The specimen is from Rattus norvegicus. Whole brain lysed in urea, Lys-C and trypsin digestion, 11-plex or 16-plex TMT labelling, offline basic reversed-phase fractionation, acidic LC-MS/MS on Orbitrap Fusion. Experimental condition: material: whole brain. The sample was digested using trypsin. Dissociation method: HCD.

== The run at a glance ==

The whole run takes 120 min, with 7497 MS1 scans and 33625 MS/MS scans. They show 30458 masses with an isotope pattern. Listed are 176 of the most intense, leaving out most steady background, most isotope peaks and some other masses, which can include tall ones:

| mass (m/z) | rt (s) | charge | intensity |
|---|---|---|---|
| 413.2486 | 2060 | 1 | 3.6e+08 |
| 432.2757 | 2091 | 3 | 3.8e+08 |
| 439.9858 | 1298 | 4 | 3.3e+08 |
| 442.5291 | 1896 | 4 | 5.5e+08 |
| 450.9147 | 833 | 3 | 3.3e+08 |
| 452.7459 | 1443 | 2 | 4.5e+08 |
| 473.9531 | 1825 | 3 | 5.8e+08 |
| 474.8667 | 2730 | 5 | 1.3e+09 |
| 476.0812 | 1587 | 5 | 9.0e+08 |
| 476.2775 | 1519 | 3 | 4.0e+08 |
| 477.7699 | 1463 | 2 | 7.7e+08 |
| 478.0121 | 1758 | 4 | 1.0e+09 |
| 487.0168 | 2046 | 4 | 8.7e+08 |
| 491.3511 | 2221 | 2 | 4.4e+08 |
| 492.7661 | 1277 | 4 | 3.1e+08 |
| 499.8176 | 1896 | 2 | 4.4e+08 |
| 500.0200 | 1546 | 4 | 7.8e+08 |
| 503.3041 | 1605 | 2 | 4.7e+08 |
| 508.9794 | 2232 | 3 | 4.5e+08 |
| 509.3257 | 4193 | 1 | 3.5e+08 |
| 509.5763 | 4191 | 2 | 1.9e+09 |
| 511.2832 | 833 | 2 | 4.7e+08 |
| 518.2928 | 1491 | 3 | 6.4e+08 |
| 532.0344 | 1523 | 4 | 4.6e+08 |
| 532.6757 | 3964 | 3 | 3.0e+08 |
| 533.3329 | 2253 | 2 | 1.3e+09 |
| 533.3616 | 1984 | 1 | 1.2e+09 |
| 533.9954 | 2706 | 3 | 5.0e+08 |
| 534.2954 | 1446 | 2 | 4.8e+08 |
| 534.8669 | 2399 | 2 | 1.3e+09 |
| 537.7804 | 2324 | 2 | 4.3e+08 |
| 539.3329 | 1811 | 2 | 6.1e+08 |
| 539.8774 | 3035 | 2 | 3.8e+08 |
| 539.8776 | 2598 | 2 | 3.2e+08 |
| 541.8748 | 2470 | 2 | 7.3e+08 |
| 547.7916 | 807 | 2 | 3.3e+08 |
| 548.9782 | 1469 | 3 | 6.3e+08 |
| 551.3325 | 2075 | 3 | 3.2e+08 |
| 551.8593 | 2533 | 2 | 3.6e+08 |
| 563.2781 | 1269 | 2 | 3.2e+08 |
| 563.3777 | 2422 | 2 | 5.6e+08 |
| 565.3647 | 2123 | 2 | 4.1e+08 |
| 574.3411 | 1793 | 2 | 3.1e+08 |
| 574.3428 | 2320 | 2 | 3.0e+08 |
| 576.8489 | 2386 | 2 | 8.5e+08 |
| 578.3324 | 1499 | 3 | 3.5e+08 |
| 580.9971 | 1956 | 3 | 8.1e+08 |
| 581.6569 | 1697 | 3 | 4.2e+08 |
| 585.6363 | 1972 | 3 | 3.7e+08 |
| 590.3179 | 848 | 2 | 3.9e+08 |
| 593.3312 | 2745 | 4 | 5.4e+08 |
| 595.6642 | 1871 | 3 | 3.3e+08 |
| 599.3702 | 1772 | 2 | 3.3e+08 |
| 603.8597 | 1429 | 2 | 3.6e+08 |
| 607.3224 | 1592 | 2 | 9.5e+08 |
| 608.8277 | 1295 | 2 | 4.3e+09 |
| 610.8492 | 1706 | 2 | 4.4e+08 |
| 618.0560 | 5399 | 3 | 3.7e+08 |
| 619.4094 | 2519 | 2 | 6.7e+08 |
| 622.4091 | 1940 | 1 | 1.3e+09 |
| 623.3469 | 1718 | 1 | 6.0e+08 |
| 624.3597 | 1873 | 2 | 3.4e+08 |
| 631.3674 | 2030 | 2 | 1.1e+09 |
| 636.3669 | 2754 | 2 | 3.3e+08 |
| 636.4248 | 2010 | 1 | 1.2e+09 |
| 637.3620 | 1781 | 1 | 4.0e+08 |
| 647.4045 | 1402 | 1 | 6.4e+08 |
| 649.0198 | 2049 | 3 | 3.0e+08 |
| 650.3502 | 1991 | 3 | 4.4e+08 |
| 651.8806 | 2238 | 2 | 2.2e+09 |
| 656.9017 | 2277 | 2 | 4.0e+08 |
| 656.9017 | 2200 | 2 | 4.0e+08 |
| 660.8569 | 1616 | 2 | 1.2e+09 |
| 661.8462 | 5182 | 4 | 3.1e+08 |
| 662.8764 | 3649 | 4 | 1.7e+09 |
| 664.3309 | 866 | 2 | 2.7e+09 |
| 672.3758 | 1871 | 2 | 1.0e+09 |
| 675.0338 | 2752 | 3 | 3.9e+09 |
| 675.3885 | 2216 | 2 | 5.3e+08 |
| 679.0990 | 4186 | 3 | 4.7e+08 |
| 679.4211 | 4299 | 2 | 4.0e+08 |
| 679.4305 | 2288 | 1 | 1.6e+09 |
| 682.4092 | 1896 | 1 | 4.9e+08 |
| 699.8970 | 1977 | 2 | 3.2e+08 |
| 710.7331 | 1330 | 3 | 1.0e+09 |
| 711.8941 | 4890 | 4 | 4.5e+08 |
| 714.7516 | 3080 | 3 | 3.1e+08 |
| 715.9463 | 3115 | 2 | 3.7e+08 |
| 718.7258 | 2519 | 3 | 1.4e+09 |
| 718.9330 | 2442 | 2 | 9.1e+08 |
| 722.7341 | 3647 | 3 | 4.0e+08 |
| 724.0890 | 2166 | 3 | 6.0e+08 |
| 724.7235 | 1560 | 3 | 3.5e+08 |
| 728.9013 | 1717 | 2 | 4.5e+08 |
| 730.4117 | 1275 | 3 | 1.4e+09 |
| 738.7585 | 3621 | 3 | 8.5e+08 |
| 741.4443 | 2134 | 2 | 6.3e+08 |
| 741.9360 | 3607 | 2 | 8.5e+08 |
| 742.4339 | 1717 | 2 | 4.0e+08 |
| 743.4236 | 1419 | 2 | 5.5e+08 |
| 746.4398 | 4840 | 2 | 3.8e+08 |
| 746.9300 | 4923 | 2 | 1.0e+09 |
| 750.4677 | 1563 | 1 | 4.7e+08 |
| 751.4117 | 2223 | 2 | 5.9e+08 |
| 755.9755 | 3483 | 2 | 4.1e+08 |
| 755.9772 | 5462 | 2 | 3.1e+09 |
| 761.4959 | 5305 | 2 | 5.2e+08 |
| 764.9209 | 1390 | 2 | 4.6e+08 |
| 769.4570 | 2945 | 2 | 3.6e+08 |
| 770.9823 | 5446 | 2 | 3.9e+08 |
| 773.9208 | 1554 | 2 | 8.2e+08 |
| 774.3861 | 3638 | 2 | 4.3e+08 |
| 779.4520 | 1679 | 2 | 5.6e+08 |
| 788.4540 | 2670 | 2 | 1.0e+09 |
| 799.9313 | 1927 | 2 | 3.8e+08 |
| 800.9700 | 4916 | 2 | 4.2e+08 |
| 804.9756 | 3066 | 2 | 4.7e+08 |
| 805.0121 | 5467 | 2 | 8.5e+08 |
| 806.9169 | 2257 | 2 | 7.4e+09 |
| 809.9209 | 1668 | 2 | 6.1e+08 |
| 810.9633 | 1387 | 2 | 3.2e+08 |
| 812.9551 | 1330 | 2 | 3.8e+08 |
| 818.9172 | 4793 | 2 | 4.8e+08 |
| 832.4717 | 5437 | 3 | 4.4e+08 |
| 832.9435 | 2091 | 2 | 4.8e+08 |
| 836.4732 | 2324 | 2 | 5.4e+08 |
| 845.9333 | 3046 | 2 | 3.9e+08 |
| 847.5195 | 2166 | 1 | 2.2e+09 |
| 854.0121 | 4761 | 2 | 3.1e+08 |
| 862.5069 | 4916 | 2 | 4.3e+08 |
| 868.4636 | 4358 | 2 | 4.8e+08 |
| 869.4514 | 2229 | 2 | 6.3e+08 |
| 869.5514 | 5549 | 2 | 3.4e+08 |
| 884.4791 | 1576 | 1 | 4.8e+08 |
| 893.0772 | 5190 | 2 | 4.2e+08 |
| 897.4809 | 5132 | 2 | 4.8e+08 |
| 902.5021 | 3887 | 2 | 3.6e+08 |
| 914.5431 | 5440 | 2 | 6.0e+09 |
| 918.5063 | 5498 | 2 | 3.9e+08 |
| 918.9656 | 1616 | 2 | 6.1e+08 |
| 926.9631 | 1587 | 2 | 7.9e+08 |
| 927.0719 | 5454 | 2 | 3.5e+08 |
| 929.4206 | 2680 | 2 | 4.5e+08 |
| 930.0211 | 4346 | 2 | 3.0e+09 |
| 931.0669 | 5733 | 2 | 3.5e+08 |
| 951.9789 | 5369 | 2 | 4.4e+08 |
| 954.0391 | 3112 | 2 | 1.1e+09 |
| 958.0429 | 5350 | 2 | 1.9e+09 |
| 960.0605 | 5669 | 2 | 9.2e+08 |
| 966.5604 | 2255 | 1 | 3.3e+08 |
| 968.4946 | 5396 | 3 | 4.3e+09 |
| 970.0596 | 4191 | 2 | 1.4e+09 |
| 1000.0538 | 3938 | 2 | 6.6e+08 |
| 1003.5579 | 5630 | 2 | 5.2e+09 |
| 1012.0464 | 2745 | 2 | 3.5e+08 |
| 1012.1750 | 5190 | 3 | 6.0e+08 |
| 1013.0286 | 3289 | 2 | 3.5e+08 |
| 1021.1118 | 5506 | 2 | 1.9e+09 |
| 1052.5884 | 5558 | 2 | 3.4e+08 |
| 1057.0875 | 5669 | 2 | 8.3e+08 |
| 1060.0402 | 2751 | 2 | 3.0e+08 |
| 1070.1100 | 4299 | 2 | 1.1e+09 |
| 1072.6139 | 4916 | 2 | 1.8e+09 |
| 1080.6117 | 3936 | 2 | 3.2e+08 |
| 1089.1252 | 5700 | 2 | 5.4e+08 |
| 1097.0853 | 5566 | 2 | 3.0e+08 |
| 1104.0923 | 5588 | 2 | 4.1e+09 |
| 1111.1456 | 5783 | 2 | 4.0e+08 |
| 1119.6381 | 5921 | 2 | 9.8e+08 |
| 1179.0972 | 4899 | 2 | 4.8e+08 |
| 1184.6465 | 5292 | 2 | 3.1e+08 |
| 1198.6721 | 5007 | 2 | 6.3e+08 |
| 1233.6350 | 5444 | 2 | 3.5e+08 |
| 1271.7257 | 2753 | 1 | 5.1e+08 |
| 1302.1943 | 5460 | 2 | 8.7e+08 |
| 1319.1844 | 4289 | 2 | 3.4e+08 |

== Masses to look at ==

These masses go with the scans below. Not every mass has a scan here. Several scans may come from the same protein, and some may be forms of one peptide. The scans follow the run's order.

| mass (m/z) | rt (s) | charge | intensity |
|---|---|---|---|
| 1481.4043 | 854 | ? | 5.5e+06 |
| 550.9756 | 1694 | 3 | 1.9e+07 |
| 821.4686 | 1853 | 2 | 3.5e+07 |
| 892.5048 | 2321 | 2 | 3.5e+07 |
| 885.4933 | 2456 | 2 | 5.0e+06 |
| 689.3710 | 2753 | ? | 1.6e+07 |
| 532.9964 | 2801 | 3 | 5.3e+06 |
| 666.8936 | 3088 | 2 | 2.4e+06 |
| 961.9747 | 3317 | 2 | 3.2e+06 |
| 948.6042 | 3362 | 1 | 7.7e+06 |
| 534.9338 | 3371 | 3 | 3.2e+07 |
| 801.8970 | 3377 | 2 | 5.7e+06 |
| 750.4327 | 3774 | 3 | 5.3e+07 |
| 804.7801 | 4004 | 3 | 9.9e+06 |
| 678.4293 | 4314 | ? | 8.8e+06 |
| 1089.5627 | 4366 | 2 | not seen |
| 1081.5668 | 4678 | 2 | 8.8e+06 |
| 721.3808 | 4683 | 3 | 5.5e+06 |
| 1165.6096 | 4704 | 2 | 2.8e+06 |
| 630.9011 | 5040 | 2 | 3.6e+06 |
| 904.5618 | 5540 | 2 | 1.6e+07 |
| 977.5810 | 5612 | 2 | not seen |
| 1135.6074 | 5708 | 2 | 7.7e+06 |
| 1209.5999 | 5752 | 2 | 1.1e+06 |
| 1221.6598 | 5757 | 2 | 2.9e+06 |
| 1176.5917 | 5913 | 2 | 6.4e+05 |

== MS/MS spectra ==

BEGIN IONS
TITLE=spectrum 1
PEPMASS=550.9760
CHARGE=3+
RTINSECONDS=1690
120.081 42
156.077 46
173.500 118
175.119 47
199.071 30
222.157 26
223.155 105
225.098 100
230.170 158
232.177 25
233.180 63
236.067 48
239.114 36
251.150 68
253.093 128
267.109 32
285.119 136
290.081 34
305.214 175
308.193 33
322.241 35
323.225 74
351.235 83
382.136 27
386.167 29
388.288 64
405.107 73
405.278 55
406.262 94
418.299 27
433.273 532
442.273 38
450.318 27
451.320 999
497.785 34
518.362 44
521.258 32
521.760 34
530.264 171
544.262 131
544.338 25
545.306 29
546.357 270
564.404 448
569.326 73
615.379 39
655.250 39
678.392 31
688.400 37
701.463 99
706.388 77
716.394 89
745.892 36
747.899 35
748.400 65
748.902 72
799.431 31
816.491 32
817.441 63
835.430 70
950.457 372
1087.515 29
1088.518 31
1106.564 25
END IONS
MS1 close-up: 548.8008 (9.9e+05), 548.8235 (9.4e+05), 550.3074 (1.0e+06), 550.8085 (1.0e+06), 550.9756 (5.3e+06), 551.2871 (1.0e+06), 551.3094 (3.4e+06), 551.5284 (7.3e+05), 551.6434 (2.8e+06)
Fragment assignments:
451.320,y1 +K[+304.2071]
564.404,y2 +I
701.463,y3 +H
351.235,y3^2
816.491,y4 +D
433.273,b1 +[+304.2071]-Q
546.357,b2 +I
706.388,b3 +C[+57.0215]
835.430,b4 +E
950.457,b5 +D
1087.515,b6 +H
544.262,b6^2
405.278,a1
518.362,a2
678.392,a3
223.155,int HI-28
225.098,int DH-28
251.150,int HI
253.093,int DH
290.081,int C[+57.0215]E
382.136,int EDH
405.107,int C[+57.0215]ED
305.214,cleaved tag
1088.518,b6 isotope
Candidate: [+304.2071]-QIC[+57.0215]EDHIK[+304.2071] (prob. 99%)

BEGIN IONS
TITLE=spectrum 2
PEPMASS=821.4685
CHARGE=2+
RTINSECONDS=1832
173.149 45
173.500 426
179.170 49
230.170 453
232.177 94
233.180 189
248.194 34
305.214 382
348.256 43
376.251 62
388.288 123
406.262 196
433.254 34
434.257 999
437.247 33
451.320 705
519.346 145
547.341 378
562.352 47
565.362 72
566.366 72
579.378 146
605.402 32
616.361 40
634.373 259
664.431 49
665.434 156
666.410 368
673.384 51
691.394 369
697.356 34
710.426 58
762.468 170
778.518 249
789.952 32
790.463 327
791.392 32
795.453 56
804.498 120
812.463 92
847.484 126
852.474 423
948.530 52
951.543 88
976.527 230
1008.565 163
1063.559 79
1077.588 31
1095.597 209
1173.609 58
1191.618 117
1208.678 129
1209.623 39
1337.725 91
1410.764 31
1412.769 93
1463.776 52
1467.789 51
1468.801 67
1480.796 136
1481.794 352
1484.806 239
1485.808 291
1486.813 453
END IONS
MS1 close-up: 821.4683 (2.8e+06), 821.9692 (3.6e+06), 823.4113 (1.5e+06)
Fragment assignments:
451.320,y1 +K[+304.2071]
579.378,y2 +Q
666.410,y3 +S
795.453,y4 +E
852.474,y5 +G
951.543,y6 +V
1008.565,y7 +G
1095.597,y8 +S
1208.678,y9 +I
434.257,b1 +[+304.2071]-E
547.341,b2 +I
634.373,b3 +S
691.394,b4 +G
790.463,b5 +V
847.484,b6 +G
976.527,b7 +E
1063.559,b8 +S
1191.618,b9 +Q
562.352,y2-17
1077.588,y8-18
616.361,b3-18
673.384,b4-18
1173.609,b9-18
406.262,a1
519.346,a2
762.468,a5
948.530,a7
812.463,precursor-18^2
305.214,cleaved tag
Candidate: [+304.2071]-EISGVGESQK[+304.2071] (prob. 99%)

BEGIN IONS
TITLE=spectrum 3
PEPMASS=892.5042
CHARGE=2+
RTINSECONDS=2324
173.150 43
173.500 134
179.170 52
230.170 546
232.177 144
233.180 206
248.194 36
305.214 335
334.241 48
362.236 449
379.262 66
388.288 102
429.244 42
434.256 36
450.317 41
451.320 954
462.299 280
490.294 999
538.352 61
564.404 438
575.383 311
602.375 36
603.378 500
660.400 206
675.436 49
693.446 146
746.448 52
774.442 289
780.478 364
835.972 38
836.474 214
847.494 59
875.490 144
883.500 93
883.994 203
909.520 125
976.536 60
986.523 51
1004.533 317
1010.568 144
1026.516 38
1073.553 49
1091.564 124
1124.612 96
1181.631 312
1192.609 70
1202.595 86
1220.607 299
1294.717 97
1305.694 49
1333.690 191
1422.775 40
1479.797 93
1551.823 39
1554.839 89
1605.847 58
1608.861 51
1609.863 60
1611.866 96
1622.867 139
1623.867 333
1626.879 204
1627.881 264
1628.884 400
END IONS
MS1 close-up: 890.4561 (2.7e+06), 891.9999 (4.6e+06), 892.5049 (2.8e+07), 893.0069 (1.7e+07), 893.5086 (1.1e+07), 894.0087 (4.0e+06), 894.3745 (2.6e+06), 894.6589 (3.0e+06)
Fragment assignments:
451.320,y1 +K[+304.2071]
564.404,y2 +L
693.446,y3 +E
780.478,y4 +S
909.520,y5 +E
1010.568,y6 +T
1124.612,y7 +N
1181.631,y8 +G
1294.717,y9 +I
1422.775,y10 +Q
362.236,b1 +[+304.2071]-G
490.294,b2 +Q
603.378,b3 +I
660.400,b4 +G
774.442,b5 +N
875.490,b6 +T
1004.533,b7 +E
1091.564,b8 +S
1220.607,b9 +E
1333.690,b10 +L
675.436,y3-18
986.523,b7-18
1073.553,b8-18
1202.595,b9-18
334.241,a1
462.299,a2
575.383,a3
746.448,a5
847.494,a6
976.536,a7
1192.609,a9
1305.694,a10
883.500,precursor-18^2
883.994,precursor-17^2
305.214,cleaved tag
Candidate: [+304.2071]-GQIGNTESELK[+304.2071] (prob. 99%)

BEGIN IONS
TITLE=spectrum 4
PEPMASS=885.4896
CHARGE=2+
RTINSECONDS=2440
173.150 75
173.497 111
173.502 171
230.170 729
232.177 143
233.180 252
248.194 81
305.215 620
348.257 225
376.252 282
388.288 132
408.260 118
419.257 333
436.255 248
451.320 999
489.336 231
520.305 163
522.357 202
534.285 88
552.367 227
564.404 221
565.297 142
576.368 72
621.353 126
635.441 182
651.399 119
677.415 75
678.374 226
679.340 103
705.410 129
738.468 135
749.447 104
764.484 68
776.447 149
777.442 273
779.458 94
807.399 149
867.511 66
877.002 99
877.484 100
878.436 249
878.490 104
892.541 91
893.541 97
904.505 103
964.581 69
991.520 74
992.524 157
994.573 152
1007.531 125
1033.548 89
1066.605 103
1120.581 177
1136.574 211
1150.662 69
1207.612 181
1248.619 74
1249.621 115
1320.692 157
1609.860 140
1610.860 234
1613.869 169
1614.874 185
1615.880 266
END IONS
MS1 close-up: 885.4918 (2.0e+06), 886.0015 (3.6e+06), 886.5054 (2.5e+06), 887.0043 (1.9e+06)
Fragment assignments:
451.320,y1 +K[+304.2071]
522.357,y2 +A
651.399,y3 +E
779.458,y4 +Q
892.541,y5 +L
436.255,b1 +[+304.2071]-M
565.297,b2 +E
679.340,b3 +N
807.399,b4 +Q
878.436,b5 +A
991.520,b6 +L
1248.619,b8 +QE
408.260,a1
305.215,cleaved tag
893.541,y5 isotope
Candidate: [+304.2071]-MENQALQEAK[+304.2071] (prob. 99%)
Looks chimeric with: [+304.2071]-NTTGVTEEALK[+304.2071] (2+, m/z 886.01): b2 520.305, y2 564.404, b3 621.353, y3 635.441, b4 678.374, y4 764.484, b5 777.442, b6 878.490, y6 994.573, b7 1007.531, b8 1136.574, y8 1150.662, b9 1207.612, b10 1320.692

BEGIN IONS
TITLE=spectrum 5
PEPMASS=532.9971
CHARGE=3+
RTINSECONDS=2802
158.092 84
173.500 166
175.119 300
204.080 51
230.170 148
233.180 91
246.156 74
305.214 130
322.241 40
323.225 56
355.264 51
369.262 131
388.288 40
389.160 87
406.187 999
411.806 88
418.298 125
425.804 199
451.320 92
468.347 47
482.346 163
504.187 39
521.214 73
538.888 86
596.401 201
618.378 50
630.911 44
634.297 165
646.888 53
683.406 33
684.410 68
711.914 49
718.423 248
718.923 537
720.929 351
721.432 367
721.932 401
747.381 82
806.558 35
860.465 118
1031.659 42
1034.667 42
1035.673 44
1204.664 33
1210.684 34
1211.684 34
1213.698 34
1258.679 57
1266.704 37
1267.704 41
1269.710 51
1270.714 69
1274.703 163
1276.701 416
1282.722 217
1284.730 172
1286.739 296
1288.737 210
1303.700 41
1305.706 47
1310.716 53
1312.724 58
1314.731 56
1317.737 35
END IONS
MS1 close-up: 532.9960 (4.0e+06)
Fragment assignments:
175.119,y1 +R
246.156,y2 +A
406.187,y3 +C[+57.0215]
521.214,y4 +D
634.297,y5 +L
747.381,y6 +I
860.465,y7 +L
369.262,b1^2 +[+304.2071]-K[+304.2071]
425.804,b2^2 +L
482.346,b3^2 +I
538.888,b4^2 +L
596.401,b5^2 +D
158.092,y1-17
389.160,y3-17
504.187,y4-17
305.214,cleaved tag
Candidate: [+304.2071]-K[+304.2071]LILDC[+57.0215]AR (prob. 99%)

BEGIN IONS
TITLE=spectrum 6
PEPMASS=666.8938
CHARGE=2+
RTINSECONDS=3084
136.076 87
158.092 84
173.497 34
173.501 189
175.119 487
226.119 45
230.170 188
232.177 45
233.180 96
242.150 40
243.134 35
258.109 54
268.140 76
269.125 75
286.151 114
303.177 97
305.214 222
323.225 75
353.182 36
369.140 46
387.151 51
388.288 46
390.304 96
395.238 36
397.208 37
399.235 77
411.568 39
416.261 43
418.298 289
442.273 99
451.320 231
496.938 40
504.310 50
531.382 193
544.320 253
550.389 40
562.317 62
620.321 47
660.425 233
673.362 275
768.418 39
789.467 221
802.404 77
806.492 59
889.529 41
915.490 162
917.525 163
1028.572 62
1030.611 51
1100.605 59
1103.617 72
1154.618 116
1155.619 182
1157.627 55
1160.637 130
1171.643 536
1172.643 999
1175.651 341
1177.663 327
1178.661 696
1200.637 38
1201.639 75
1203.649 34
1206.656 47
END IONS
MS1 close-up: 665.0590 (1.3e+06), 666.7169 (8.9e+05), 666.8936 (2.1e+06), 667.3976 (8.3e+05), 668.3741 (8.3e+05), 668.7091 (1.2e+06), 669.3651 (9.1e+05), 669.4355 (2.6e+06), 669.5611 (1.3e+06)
Fragment assignments:
175.119,y1 +R
303.177,y2 +Q
416.261,y3 +L
544.320,y4 +Q
673.362,y5 +E
802.404,y6 +E
915.490,y7 +L
418.298,b1 +[+304.2071]-L
531.382,b2 +L
660.425,b3 +E
789.467,b4 +E
917.525,b5 +Q
1030.611,b6 +L
158.092,y1-17
286.151,y2-17
399.235,y3-17
390.304,a1
889.529,a5
369.140,int EEQ-18
387.151,int EEQ
305.214,cleaved tag
Candidate: [+304.2071]-LLEEQLQR (prob. 99%)

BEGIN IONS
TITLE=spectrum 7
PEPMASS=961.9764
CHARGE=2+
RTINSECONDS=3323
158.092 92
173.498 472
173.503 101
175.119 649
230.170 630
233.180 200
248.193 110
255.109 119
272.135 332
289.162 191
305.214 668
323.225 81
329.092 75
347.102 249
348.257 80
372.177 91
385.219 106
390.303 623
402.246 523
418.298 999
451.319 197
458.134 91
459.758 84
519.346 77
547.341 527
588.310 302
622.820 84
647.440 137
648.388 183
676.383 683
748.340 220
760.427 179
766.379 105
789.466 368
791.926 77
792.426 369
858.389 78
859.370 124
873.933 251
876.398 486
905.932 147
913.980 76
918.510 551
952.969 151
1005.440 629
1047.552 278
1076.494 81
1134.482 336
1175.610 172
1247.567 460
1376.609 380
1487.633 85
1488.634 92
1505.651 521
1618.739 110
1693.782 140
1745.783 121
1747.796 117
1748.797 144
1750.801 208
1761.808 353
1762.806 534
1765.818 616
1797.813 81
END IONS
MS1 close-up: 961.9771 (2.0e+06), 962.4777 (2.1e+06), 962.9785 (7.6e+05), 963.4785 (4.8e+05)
Fragment assignments:
175.119,y1 +R
289.162,y2 +N
402.246,y3 +I
588.310,y5 +GE
748.340,y6 +C[+57.0215]
876.398,y7 +Q
1005.440,y8 +E
1134.482,y9 +E
1247.567,y10 +L
1376.609,y11 +E
1505.651,y12 +E
418.298,b1 +[+304.2071]-I
547.341,b2 +E
676.383,b3 +E
789.466,b4 +L
918.510,b5 +E
1047.552,b6 +E
1175.610,b7 +Q
158.092,y1-17
272.135,y2-17
385.219,y3-17
858.389,y7-18
859.370,y7-17
1487.633,y12-18
1488.634,y12-17
390.303,a1
519.346,a2
648.388,a3
952.969,precursor-18^2
329.092,int C[+57.0215]GE-18
347.102,int C[+57.0215]GE
372.177,int EEL
305.214,cleaved tag
Candidate: [+304.2071]-IEELEEQC[+57.0215]GEINR (prob. 99%)

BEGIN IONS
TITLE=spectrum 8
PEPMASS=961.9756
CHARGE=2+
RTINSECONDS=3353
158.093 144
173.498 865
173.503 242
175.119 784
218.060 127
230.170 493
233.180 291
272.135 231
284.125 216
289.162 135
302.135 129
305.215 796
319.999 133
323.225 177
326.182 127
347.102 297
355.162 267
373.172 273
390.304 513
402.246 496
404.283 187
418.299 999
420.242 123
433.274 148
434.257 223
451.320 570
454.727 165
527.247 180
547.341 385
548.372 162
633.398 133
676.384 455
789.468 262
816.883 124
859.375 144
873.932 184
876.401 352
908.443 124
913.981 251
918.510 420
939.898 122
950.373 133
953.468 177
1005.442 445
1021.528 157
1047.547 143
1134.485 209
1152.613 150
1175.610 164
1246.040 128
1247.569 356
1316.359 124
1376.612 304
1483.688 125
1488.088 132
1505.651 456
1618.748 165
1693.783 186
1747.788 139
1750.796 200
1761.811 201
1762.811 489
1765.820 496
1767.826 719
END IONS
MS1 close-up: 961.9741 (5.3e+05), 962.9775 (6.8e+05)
The same precursor as scan 7. Recurring here: that scan's y2, y3, y7, y8, y9, y10, y11 and y12.
Fragment assignments:
175.119,y1 +R
289.162,y2 +N
402.246,y3 +I
876.401,y7
1005.442,y8 +E
1134.485,y9 +E
1247.569,y10 +L
1376.612,y11 +E
1505.651,y12 +E
418.299,b1 +[+304.2071]-I
547.341,b2 +E
676.384,b3 +E
789.468,b4 +L
918.510,b5 +E
1047.547,b6 +E
1175.610,b7 +Q
158.093,y1-17
272.135,y2-17
859.375,y7-17
390.304,a1
953.468,precursor-17^2
218.060,int C[+57.0215]G
347.102,int C[+57.0215]GE
305.215,cleaved tag
Candidate: [+304.2071]-IEELEEQC[+57.0215]GEINR (prob. 99%)

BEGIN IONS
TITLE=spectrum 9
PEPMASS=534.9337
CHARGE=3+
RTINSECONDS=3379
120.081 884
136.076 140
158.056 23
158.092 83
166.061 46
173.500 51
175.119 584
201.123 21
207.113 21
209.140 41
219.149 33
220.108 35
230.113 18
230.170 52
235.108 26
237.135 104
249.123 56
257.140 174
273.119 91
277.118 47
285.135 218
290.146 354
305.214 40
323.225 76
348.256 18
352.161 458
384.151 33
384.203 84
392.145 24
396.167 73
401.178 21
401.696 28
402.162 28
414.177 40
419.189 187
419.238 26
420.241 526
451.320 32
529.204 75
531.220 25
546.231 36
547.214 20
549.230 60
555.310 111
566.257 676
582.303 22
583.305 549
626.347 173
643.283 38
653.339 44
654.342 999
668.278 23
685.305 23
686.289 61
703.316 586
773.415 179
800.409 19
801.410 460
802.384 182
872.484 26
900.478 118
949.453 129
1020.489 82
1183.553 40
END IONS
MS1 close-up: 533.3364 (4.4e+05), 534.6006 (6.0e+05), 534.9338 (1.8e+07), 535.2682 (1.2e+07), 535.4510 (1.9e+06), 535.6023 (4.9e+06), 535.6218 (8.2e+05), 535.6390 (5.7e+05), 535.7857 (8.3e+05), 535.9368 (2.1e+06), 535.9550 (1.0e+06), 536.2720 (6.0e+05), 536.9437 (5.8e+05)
Fragment assignments:
175.119,y1 +R
290.146,y2 +D
419.189,y3 +E
566.257,y4 +F
703.316,y5 +H
352.161,y5^2
802.384,y6 +V
401.696,y6^2
949.453,y7 +F
1020.489,y8 +A
1183.553,y9 +Y
420.241,b1 +[+304.2071]-D
583.305,b2 +Y
654.342,b3 +A
801.410,b4 +F
900.478,b5 +V
158.092,y1-17
273.119,y2-17
401.178,y3-18
402.162,y3-17
549.230,y4-17
685.305,y5-18
686.289,y5-17
555.310,a2
626.347,a3
773.415,a4
872.484,a5
207.113,int YA-28
209.140,int VH-28
235.108,int YA
237.135,int VH
249.123,int FE-28
257.140,int HF-28
277.118,int FE
285.135,int HF
384.203,int FVH
392.145,int FED
396.167,int HFE-18
414.177,int HFE
529.204,int HFED
120.081,imm. F
136.076,imm. Y
305.214,cleaved tag
Candidate: [+304.2071]-DYAFVHFEDR (prob. 99%)

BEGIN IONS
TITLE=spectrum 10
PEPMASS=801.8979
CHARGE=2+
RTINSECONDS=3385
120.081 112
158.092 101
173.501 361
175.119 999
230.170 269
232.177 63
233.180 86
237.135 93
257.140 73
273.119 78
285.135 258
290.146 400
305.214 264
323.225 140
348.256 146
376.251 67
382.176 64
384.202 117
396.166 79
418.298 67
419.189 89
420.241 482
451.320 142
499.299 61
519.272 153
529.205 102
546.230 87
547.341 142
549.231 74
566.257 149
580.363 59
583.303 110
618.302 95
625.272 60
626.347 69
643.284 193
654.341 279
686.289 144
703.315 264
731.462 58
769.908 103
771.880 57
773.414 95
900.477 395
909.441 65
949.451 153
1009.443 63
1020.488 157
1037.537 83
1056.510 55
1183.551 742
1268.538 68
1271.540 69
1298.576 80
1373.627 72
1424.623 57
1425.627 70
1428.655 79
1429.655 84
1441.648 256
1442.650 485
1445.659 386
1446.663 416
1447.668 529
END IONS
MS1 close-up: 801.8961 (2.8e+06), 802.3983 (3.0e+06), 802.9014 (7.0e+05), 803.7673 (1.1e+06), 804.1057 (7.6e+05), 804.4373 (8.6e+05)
The same neutral mass as scan 9, at another charge and at about the same time. Recurring here: that scan's y1, y2, y3, y4, y5, y7, y8 and y9.
Fragment assignments:
175.119,y1 +R
290.146,y2 +D
419.189,y3 +E
566.257,y4 +F
703.315,y5 +H
949.451,y7 +FV
1020.488,y8 +A
1183.551,y9 +Y
420.241,b1 +[+304.2071]-D
583.303,b2 +Y
654.341,b3 +A
900.477,b5 +FV
1037.537,b6 +H
519.272,b6^2
158.092,y1-17
273.119,y2-17
549.231,y4-17
686.289,y5-17
626.347,a3
237.135,int VH
257.140,int HF-28
285.135,int HF
382.176,int YAF
384.202,int FVH
529.205,int HFED
120.081,imm. F
305.214,cleaved tag
Candidate: [+304.2071]-DYAFVHFEDR (prob. 99%)

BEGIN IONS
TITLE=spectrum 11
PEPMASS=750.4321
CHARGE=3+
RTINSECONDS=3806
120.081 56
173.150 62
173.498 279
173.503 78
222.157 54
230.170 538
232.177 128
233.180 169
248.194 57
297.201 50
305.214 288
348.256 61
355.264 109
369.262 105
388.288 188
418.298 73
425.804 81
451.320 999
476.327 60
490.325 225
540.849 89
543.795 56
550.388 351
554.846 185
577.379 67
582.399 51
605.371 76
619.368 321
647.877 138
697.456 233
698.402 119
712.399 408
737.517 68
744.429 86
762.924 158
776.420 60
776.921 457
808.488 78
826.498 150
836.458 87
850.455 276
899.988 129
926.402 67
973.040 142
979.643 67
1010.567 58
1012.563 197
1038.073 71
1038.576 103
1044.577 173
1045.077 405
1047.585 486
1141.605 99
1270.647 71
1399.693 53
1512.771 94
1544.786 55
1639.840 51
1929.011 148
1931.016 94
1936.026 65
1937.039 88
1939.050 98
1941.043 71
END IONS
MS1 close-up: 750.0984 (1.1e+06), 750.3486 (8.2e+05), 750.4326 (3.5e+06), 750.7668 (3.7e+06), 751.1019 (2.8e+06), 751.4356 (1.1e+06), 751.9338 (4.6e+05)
Fragment assignments:
451.320,y1 +K[+304.2071]
550.388,y2 +V
697.456,y3 +F
826.498,y4 +E
1012.563,y6 +GE
1141.605,y7 +E
1270.647,y8 +E
1399.693,y9 +E
1512.771,y10 +L
737.517,b1 +[+304.2071]-K[+304.2071]
369.262,b1^2
425.804,b2^2 +L
979.643,b3 +E
490.325,b3^2
554.846,b4^2 +E
619.368,b5^2 +E
647.877,b6^2 +G
712.399,b7^2 +E
776.921,b8^2 +E
850.455,b9^2 +F
899.988,b10^2 +V
808.488,y4-18
744.429,precursor-18^3
120.081,imm. F
305.214,cleaved tag
Candidate: [+304.2071]-K[+304.2071]LEEEGEEFVK[+304.2071] (prob. 99%)

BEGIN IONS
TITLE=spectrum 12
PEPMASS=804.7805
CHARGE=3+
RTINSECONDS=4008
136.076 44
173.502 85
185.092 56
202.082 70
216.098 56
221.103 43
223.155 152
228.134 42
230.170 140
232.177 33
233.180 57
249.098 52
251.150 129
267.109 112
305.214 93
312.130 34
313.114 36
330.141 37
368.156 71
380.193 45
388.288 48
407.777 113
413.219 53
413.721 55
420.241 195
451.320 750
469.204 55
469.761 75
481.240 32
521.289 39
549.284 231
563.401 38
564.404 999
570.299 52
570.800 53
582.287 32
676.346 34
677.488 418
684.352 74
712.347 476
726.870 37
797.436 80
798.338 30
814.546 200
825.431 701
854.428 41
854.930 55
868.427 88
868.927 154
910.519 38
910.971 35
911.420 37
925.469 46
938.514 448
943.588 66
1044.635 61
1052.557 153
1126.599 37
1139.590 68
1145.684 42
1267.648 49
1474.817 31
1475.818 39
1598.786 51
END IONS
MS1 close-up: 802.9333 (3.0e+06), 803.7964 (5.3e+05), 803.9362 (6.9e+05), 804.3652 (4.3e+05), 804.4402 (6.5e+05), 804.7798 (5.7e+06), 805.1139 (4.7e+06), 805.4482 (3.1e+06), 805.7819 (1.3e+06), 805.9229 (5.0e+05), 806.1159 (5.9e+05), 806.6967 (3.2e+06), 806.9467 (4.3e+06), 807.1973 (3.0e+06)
Fragment assignments:
451.320,y1 +K[+304.2071]
564.404,y2 +I
677.488,y3 +I
814.546,y4 +H
407.777,y4^2
943.588,y5 +E
1044.635,y6 +T
1145.684,y7 +T
1474.817,y10 +NSQ
420.241,b1 +[+304.2071]-D
549.284,b2 +E
712.347,b3 +Y
825.431,b4 +L
938.514,b5 +I
1052.557,b6 +N
1139.590,b7 +S
1267.648,b8 +Q
1598.786,b11 +TTE
868.427,b12^2 +H
521.289,a2
684.352,a3
797.436,a4
910.519,a5
202.082,int NS
216.098,int SQ
223.155,int HI-28
228.134,int IN
249.098,int EH-18
251.150,int HI
267.109,int EH
312.130,int NSQ-18
330.141,int NSQ
368.156,int TEH
380.193,int EHI
469.204,int TTEH
481.240,int TEHI
136.076,imm. Y
305.214,cleaved tag
868.927,b12^2 isotope
1475.818,y10 isotope
Candidate: [+304.2071]-DEYLINSQTTEHIIK[+304.2071] (prob. 99%)

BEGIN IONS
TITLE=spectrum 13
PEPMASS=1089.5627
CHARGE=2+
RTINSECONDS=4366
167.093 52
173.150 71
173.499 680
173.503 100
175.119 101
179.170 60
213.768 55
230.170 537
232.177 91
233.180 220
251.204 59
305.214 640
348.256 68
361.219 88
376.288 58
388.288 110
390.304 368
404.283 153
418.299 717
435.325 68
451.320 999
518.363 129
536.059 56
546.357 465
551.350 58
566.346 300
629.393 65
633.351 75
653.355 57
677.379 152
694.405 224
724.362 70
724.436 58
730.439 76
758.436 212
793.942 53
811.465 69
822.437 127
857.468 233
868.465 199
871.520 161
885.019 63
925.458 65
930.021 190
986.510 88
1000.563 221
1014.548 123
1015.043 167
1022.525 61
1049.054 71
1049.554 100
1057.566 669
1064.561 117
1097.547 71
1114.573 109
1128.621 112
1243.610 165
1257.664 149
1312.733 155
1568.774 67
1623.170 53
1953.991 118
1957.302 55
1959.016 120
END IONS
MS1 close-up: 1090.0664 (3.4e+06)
Fragment assignments:
451.320,y1 +K[+304.2071]
566.346,y2 +D
694.405,y3 +Q
857.468,y4 +Y
986.510,y5 +E
1114.573,y6 +Q
1243.610,y7 +E
418.299,b1 +[+304.2071]-L
546.357,b2 +Q
822.437,b4 +M[+15.9949]E
1064.561,b6 +LE
677.379,y3-17
1097.547,y6-17
1568.774,y10-64
629.393,b3-64
758.436,b4-64
871.520,b5-64
1000.563,b6-64
1128.621,b7-64
1257.664,b8-64
390.304,a1
518.363,a2
1057.566,precursor-64^2
305.214,cleaved tag
Candidate: [+304.2071]-LQM[+15.9949]ELEQEYQDK[+304.2071] (prob. 99%)

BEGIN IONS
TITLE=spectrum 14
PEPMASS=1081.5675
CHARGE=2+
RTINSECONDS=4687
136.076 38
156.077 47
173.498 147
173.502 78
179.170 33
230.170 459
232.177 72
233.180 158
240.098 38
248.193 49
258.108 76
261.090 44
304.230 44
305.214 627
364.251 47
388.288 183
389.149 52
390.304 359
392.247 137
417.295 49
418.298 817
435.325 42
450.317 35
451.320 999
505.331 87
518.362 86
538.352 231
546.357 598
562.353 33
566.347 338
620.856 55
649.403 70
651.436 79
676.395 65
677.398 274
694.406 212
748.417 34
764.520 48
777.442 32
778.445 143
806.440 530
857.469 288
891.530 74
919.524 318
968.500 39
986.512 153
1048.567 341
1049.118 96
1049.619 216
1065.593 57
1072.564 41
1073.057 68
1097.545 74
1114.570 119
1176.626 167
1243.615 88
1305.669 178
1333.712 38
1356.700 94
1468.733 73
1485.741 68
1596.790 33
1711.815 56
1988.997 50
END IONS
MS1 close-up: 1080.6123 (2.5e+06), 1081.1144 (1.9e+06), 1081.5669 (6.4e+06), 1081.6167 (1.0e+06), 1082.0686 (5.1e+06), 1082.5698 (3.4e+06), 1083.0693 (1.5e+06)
Relative to scan 13, the neutral mass is about 15.99 Da lighter. Recurring here: that scan's b2, y1, y2, y3, y4, y5, y6 and y7. Moved by the same mass: scan 13's b4 to 806.440, b6 to 1048.567.
Fragment assignments:
451.320,y1 +K[+304.2071]
566.347,y2 +D
694.406,y3 +Q
857.469,y4 +Y
986.512,y5 +E
1114.570,y6 +Q
1243.615,y7 +E
1356.700,y8 +L
1485.741,y9 +E
418.298,b1 +[+304.2071]-L
546.357,b2 +Q
677.398,b3 +M
806.440,b4 +E
919.524,b5 +L
1048.567,b6 +E
1176.626,b7 +Q
1305.669,b8 +E
1468.733,b9 +Y
1596.790,b10 +Q
1711.815,b11 +D
676.395,y3-18
968.500,y5-18
1097.545,y6-17
390.304,a1
518.362,a2
649.403,a3
778.445,a4
891.530,a5
1072.564,precursor-18^2
1073.057,precursor-17^2
240.098,int EQ-18
258.108,int EQ
261.090,int ME
389.149,int QME
136.076,imm. Y
305.214,cleaved tag
Candidate: [+304.2071]-LQMELEQEYQDK[+304.2071] (prob. 99%)

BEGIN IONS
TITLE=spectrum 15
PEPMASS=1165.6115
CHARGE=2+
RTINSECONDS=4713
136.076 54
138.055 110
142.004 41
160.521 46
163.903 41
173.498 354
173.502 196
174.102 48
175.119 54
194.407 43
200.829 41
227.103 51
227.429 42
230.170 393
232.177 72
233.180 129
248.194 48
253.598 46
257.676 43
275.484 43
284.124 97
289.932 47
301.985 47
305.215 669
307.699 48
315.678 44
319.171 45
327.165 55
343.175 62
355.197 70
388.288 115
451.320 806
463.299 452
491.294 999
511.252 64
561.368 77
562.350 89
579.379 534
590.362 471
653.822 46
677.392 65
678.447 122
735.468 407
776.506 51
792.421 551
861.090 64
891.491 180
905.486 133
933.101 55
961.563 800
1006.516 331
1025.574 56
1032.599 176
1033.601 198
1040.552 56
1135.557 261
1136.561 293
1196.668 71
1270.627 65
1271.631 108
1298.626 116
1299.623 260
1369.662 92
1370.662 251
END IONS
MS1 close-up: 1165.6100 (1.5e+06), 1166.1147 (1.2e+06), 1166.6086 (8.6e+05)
Fragment assignments:
451.320,y1 +K[+304.2071]
579.379,y2 +Q
678.447,y3 +V
735.468,y4 +G
961.563,y6 +PE
1032.599,y7 +A
491.294,b1 +[+304.2071]-W
590.362,b2 +V
677.392,b3 +S
792.421,b4 +D
891.491,b5 +V
1006.516,b6 +D
1135.557,b7 +E
1298.626,b8 +Y
1369.662,b9 +A
561.368,y2-18
562.350,y2-17
463.299,a1
1270.627,a8
227.103,int PE
284.124,int PEG
511.252,int PEGVQ
136.076,imm. Y
305.215,cleaved tag
1033.601,y7 isotope
1136.561,b7 isotope
Candidate: [+304.2071]-WVSDVDEYAPEGVQK[+304.2071] (prob. 99%)

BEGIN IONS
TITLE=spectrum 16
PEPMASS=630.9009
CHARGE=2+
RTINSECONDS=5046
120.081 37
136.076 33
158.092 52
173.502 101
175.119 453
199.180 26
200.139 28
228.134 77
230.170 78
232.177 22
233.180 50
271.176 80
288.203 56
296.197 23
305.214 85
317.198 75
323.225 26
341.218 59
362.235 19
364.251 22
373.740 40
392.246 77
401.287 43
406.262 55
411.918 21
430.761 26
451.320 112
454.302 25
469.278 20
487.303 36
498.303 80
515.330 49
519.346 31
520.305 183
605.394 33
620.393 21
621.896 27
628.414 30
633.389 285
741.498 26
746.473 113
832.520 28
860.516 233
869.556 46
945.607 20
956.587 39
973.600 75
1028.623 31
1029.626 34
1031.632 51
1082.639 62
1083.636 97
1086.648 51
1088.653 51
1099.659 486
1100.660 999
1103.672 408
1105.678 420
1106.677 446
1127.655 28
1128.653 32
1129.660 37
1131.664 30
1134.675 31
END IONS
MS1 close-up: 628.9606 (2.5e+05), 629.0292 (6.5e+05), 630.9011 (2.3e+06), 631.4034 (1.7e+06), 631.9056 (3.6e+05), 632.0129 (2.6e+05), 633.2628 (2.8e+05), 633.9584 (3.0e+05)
Fragment assignments:
175.119,y1 +R
288.203,y2 +I
401.287,y3 +L
515.330,y4 +N
628.414,y5 +L
741.498,y6 +L
869.556,y7 +Q
392.246,b1 +[+304.2071]-S
520.305,b2 +Q
633.389,b3 +L
746.473,b4 +L
860.516,b5 +N
973.600,b6 +L
158.092,y1-17
271.176,y2-17
498.303,y4-17
364.251,a1
605.394,a3
832.520,a5
945.607,a6
621.896,precursor-18^2
341.218,int LLN
454.302,int LLNL
469.278,int QLLN
305.214,cleaved tag
Candidate: [+304.2071]-SQLLNLIR (prob. 99%)

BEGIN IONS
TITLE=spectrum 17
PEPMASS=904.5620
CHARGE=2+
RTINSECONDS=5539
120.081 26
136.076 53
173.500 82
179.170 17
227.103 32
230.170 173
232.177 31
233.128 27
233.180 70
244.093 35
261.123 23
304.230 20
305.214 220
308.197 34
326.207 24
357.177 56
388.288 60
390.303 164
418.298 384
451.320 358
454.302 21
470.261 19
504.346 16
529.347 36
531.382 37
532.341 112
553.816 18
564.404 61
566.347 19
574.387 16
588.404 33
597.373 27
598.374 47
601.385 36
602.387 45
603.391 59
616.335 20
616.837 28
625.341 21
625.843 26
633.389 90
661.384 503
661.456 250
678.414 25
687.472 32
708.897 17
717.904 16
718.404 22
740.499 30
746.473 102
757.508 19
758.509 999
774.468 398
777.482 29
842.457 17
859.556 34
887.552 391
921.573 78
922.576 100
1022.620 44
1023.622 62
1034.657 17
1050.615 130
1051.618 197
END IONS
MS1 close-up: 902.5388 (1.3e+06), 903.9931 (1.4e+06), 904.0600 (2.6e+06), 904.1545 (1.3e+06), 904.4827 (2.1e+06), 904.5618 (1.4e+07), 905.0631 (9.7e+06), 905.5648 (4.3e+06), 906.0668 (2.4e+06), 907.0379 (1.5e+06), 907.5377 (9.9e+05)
Fragment assignments:
451.320,y1 +K[+304.2071]
564.404,y2 +L
661.456,y3 +P
758.509,y4 +P
921.573,y5 +Y
1034.657,y6 +L
418.298,b1 +[+304.2071]-L
532.341,b2 +N
661.384,b3 +E
774.468,b4 +I
887.552,b5 +L
1050.615,b6 +Y
740.499,y4-18
390.303,a1
504.346,a2
633.389,a3
746.473,a4
859.556,a5
1022.620,a6
233.128,int YP-28
244.093,int NE
261.123,int YP
308.197,int PPL
357.177,int NEI
470.261,int NEIL
136.076,imm. Y
305.214,cleaved tag
Candidate: [+304.2071]-LNEILYPPLK[+304.2071] (prob. 99%)

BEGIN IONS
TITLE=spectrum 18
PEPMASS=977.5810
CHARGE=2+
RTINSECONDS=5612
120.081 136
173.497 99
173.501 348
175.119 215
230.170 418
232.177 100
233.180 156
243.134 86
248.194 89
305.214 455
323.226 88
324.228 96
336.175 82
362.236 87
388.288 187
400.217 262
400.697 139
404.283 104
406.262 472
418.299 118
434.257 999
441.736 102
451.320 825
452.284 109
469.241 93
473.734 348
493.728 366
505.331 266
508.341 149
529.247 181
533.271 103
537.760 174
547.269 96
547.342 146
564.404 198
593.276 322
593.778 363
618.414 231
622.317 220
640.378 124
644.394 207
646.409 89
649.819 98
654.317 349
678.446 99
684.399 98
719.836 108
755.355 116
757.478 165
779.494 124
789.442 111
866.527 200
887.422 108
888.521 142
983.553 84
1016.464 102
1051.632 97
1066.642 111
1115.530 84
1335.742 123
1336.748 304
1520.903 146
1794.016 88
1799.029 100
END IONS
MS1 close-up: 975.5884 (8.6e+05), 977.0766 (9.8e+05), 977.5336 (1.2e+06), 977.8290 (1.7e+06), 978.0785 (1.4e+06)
Fragment assignments:
451.320,y1 +K[+304.2071]
564.404,y2 +L
678.446,y3 +N
779.494,y4 +T
866.527,y5 +S
1066.642,y7 +SI
1520.903,y11
434.257,b1 +[+304.2071]-E
644.394,b3 +PL
757.478,b4 +L
888.521,b5 +M
406.262,a1
324.228,int PLL
305.214,cleaved tag
Candidate: [+304.2071]-EPLLMSISTNLK[+304.2071] (prob. 99%)

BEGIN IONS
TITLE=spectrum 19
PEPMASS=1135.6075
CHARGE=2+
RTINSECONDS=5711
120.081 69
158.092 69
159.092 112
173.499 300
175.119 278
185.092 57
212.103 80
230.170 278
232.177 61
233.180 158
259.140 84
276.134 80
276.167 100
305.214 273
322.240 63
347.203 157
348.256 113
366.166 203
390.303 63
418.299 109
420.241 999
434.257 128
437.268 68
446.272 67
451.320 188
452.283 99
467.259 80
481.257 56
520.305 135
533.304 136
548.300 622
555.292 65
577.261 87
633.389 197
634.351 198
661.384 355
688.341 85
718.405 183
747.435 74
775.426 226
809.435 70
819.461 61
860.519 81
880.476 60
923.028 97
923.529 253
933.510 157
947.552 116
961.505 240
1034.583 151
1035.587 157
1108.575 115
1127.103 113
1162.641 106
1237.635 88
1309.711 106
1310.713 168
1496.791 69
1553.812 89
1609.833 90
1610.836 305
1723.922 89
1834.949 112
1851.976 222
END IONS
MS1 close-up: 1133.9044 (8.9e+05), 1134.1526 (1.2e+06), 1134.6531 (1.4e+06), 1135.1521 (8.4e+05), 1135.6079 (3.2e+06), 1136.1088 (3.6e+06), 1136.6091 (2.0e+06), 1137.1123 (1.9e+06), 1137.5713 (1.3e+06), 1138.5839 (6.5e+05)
Fragment assignments:
175.119,y1 +R
276.167,y2 +T
347.203,y3 +A
446.272,y4 +V
533.304,y5 +S
634.351,y6 +T
747.435,y7 +L
860.519,y8 +L
947.552,y9 +S
1034.583,y10 +S
1162.641,y11 +Q
1309.711,y12 +F
1609.833,y15 +GGW
420.241,b1 +[+304.2071]-D
548.300,b2 +Q
661.384,b3 +L
718.405,b4 +G
775.426,b5 +G
961.505,b6 +W
1108.575,b7 +F
158.092,y1-17
259.140,y2-17
520.305,a2
633.389,a3
933.510,a6
1127.103,precursor-17^2
276.134,int FQ
120.081,imm. F
159.092,imm. W
305.214,cleaved tag
1035.587,y10 isotope
1310.713,y12 isotope
Candidate: [+304.2071]-DQLGGWFQSSLLTSVATR (prob. 99%)

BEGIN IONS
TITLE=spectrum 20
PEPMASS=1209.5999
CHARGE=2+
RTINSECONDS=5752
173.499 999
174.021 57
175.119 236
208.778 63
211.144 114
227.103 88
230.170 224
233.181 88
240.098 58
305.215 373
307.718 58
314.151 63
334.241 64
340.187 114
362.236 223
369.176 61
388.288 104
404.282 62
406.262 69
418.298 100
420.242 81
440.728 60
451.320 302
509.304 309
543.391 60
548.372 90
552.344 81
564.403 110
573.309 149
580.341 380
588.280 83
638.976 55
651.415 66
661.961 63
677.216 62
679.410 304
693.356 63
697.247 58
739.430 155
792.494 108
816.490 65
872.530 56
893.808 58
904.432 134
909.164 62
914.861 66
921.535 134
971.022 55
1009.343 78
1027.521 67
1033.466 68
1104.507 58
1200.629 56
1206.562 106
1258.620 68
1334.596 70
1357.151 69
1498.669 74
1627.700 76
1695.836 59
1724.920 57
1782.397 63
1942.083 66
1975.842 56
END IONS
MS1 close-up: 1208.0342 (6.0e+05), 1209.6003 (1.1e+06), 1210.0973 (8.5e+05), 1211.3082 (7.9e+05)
Fragment assignments:
175.119,y1 +R
573.309,y5
904.432,y8 +MAE
1033.466,y9 +E
1104.507,y10 +A
1334.596,y12 +ET
362.236,b1 +[+304.2071]-G
509.304,b2 +F
580.341,b3 +A
679.410,b4 +V
792.494,b5 +L
921.535,b6 +E
334.241,a1
552.344,a3
651.415,a4
305.215,cleaved tag
Candidate: [+304.2071]-GFAVLEYETAEMAEAAQQR (prob. 99%)

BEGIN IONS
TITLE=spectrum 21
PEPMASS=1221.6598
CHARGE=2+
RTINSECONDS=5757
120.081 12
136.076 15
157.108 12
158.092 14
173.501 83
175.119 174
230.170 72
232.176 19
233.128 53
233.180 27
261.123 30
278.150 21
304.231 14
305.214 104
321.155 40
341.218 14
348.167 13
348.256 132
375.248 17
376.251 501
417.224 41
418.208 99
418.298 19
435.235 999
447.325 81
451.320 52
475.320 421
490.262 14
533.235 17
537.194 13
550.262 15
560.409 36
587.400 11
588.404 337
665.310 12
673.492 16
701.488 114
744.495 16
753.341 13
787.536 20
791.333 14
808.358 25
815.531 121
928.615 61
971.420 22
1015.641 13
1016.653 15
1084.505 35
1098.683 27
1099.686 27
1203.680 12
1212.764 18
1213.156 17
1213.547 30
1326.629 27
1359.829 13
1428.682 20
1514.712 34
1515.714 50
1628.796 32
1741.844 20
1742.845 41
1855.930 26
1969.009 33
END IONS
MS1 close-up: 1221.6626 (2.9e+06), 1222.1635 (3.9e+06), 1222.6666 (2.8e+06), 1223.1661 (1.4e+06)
Fragment assignments:
175.119,y1 +R
435.235,y3 +PY
550.262,y4 +D
808.358,y7 +GSN
971.420,y8 +Y
1084.505,y9 +L
1213.547,y10 +E
1326.629,y11 +I
1514.712,y13 +ST
1741.844,y15 +NL
376.251,b1 +[+304.2071]-A
475.320,b2 +V
588.404,b3 +L
701.488,b4 +L
815.531,b5 +N
928.615,b6 +L
1015.641,b7 +S
157.108,y1-18
158.092,y1-17
321.155,y2-17
417.224,y3-18
418.208,y3-17
533.235,y4-17
791.333,y7-17
1098.683,b8-18
348.256,a1
447.325,a2
560.409,a3
673.492,a4
787.536,a5
1213.156,precursor-17^2
233.128,int PY-28
261.123,int PY
341.218,int LLN
136.076,imm. Y
305.214,cleaved tag
1016.653,b7 isotope
1099.686,b8-18 isotope
1515.714,y13 isotope
Candidate: [+304.2071]-AVLLNLSTIELYGSNDPYR (prob. 99%)

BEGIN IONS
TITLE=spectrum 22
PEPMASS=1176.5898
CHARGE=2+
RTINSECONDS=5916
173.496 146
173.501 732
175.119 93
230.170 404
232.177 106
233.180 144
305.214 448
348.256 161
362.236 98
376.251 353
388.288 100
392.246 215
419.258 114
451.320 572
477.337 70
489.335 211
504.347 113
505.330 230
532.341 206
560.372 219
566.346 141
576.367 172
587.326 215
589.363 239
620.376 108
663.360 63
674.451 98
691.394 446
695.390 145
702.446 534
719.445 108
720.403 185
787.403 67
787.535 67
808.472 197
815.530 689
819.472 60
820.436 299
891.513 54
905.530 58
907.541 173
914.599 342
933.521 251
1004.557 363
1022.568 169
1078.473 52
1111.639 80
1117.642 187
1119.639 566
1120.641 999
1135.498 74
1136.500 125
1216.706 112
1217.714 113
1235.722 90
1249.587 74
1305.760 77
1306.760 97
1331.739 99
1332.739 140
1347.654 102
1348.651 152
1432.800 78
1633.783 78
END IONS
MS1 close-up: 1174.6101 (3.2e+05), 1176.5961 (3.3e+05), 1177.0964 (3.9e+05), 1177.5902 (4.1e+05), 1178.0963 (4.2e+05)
Fragment assignments:
175.119,y1 +R
587.326,y6
787.403,y8 +AE
1078.473,y10 +C[+57.0215]M
1135.498,y11 +G
1347.654,y13 +VL
376.251,b1 +[+304.2071]-A
489.335,b2 +L
560.372,b3 +A
720.403,b4 +C[+57.0215]
819.472,b5 +V
348.256,a1
305.214,cleaved tag
1348.651,y13 isotope
Candidate: [+304.2071]-ALAC[+57.0215]VADVLGC[+57.0215]MAEGQGGLR (prob. 90%)

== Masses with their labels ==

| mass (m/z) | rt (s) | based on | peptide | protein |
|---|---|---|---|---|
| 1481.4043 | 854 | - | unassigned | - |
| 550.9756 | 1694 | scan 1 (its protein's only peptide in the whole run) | [+304.2071]-QIC[+57.0215]EDHIK[+304.2071] | Cul4b (rests on one peptide) |
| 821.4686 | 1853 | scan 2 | [+304.2071]-EISGVGESQK[+304.2071] | Pclo |
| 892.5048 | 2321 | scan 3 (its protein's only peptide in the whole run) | [+304.2071]-GQIGNTESELK[+304.2071] | Gdap1 (rests on one peptide) |
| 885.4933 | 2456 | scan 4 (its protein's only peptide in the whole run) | [+304.2071]-MENQALQEAK[+304.2071] | Arfgef1 (rests on one peptide) |
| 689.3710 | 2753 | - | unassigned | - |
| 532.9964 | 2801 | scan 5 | [+304.2071]-K[+304.2071]LILDC[+57.0215]AR | Tkt |
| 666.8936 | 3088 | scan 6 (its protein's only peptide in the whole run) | [+304.2071]-LLEEQLQR | Ktn1 (rests on one peptide) |
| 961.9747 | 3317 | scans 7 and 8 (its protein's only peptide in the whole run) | [+304.2071]-IEELEEQC[+57.0215]GEINR | Homer2 (rests on one peptide) |
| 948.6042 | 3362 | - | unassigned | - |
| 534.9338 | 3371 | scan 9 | [+304.2071]-DYAFVHFEDR | Hnrnpr |
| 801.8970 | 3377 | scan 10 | [+304.2071]-DYAFVHFEDR | Hnrnpr |
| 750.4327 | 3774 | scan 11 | [+304.2071]-K[+304.2071]LEEEGEEFVK[+304.2071] | Scp2 |
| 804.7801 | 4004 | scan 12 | [+304.2071]-DEYLINSQTTEHIIK[+304.2071] | Iars2 |
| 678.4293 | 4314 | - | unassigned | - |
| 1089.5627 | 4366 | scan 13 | [+304.2071]-LQM[+15.9949]ELEQEYQDK[+304.2071] | Plcb1 |
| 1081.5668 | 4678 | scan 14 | [+304.2071]-LQMELEQEYQDK[+304.2071] | Plcb1 |
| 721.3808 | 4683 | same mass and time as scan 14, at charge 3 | [+304.2071]-LQMELEQEYQDK[+304.2071] | Plcb1 |
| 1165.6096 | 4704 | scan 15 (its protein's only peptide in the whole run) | [+304.2071]-WVSDVDEYAPEGVQK[+304.2071] | Rab15 (rests on one peptide) |
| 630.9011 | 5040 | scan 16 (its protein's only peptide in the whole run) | [+304.2071]-SQLLNLIR | Hdhd2 (rests on one peptide) |
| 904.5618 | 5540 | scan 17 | [+304.2071]-LNEILYPPLK[+304.2071] | Plcb1 |
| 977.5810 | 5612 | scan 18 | [+304.2071]-EPLLMSISTNLK[+304.2071] | Cnot1 |
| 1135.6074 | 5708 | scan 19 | [+304.2071]-DQLGGWFQSSLLTSVATR | Iars2 |
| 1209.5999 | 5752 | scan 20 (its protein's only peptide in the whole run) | [+304.2071]-GFAVLEYETAEMAEAAQQR | Raver1 (rests on one peptide) |
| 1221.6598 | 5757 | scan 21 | [+304.2071]-AVLLNLSTIELYGSNDPYR | Stxbp5 |
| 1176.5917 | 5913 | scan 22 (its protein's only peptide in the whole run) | [+304.2071]-ALAC[+57.0215]VADVLGC[+57.0215]MAEGQGGLR | Fcsk (rests on one peptide) |

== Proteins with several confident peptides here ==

- Scans 12 and 19: 2 peptides of Isoleucine--tRNA ligase, mitochondrial (Iars2, A0A0G2K261). These scans cover residues 541-555 and 626-643 of its 986 residues.
- Scans 13, 14 and 17: 2 peptides of 1-phosphatidylinositol 4,5-bisphosphate phosphodiesterase beta-1 (Plcb1, P10687). These scans cover residues 258-267 and 1142-1153 of its 1216 residues.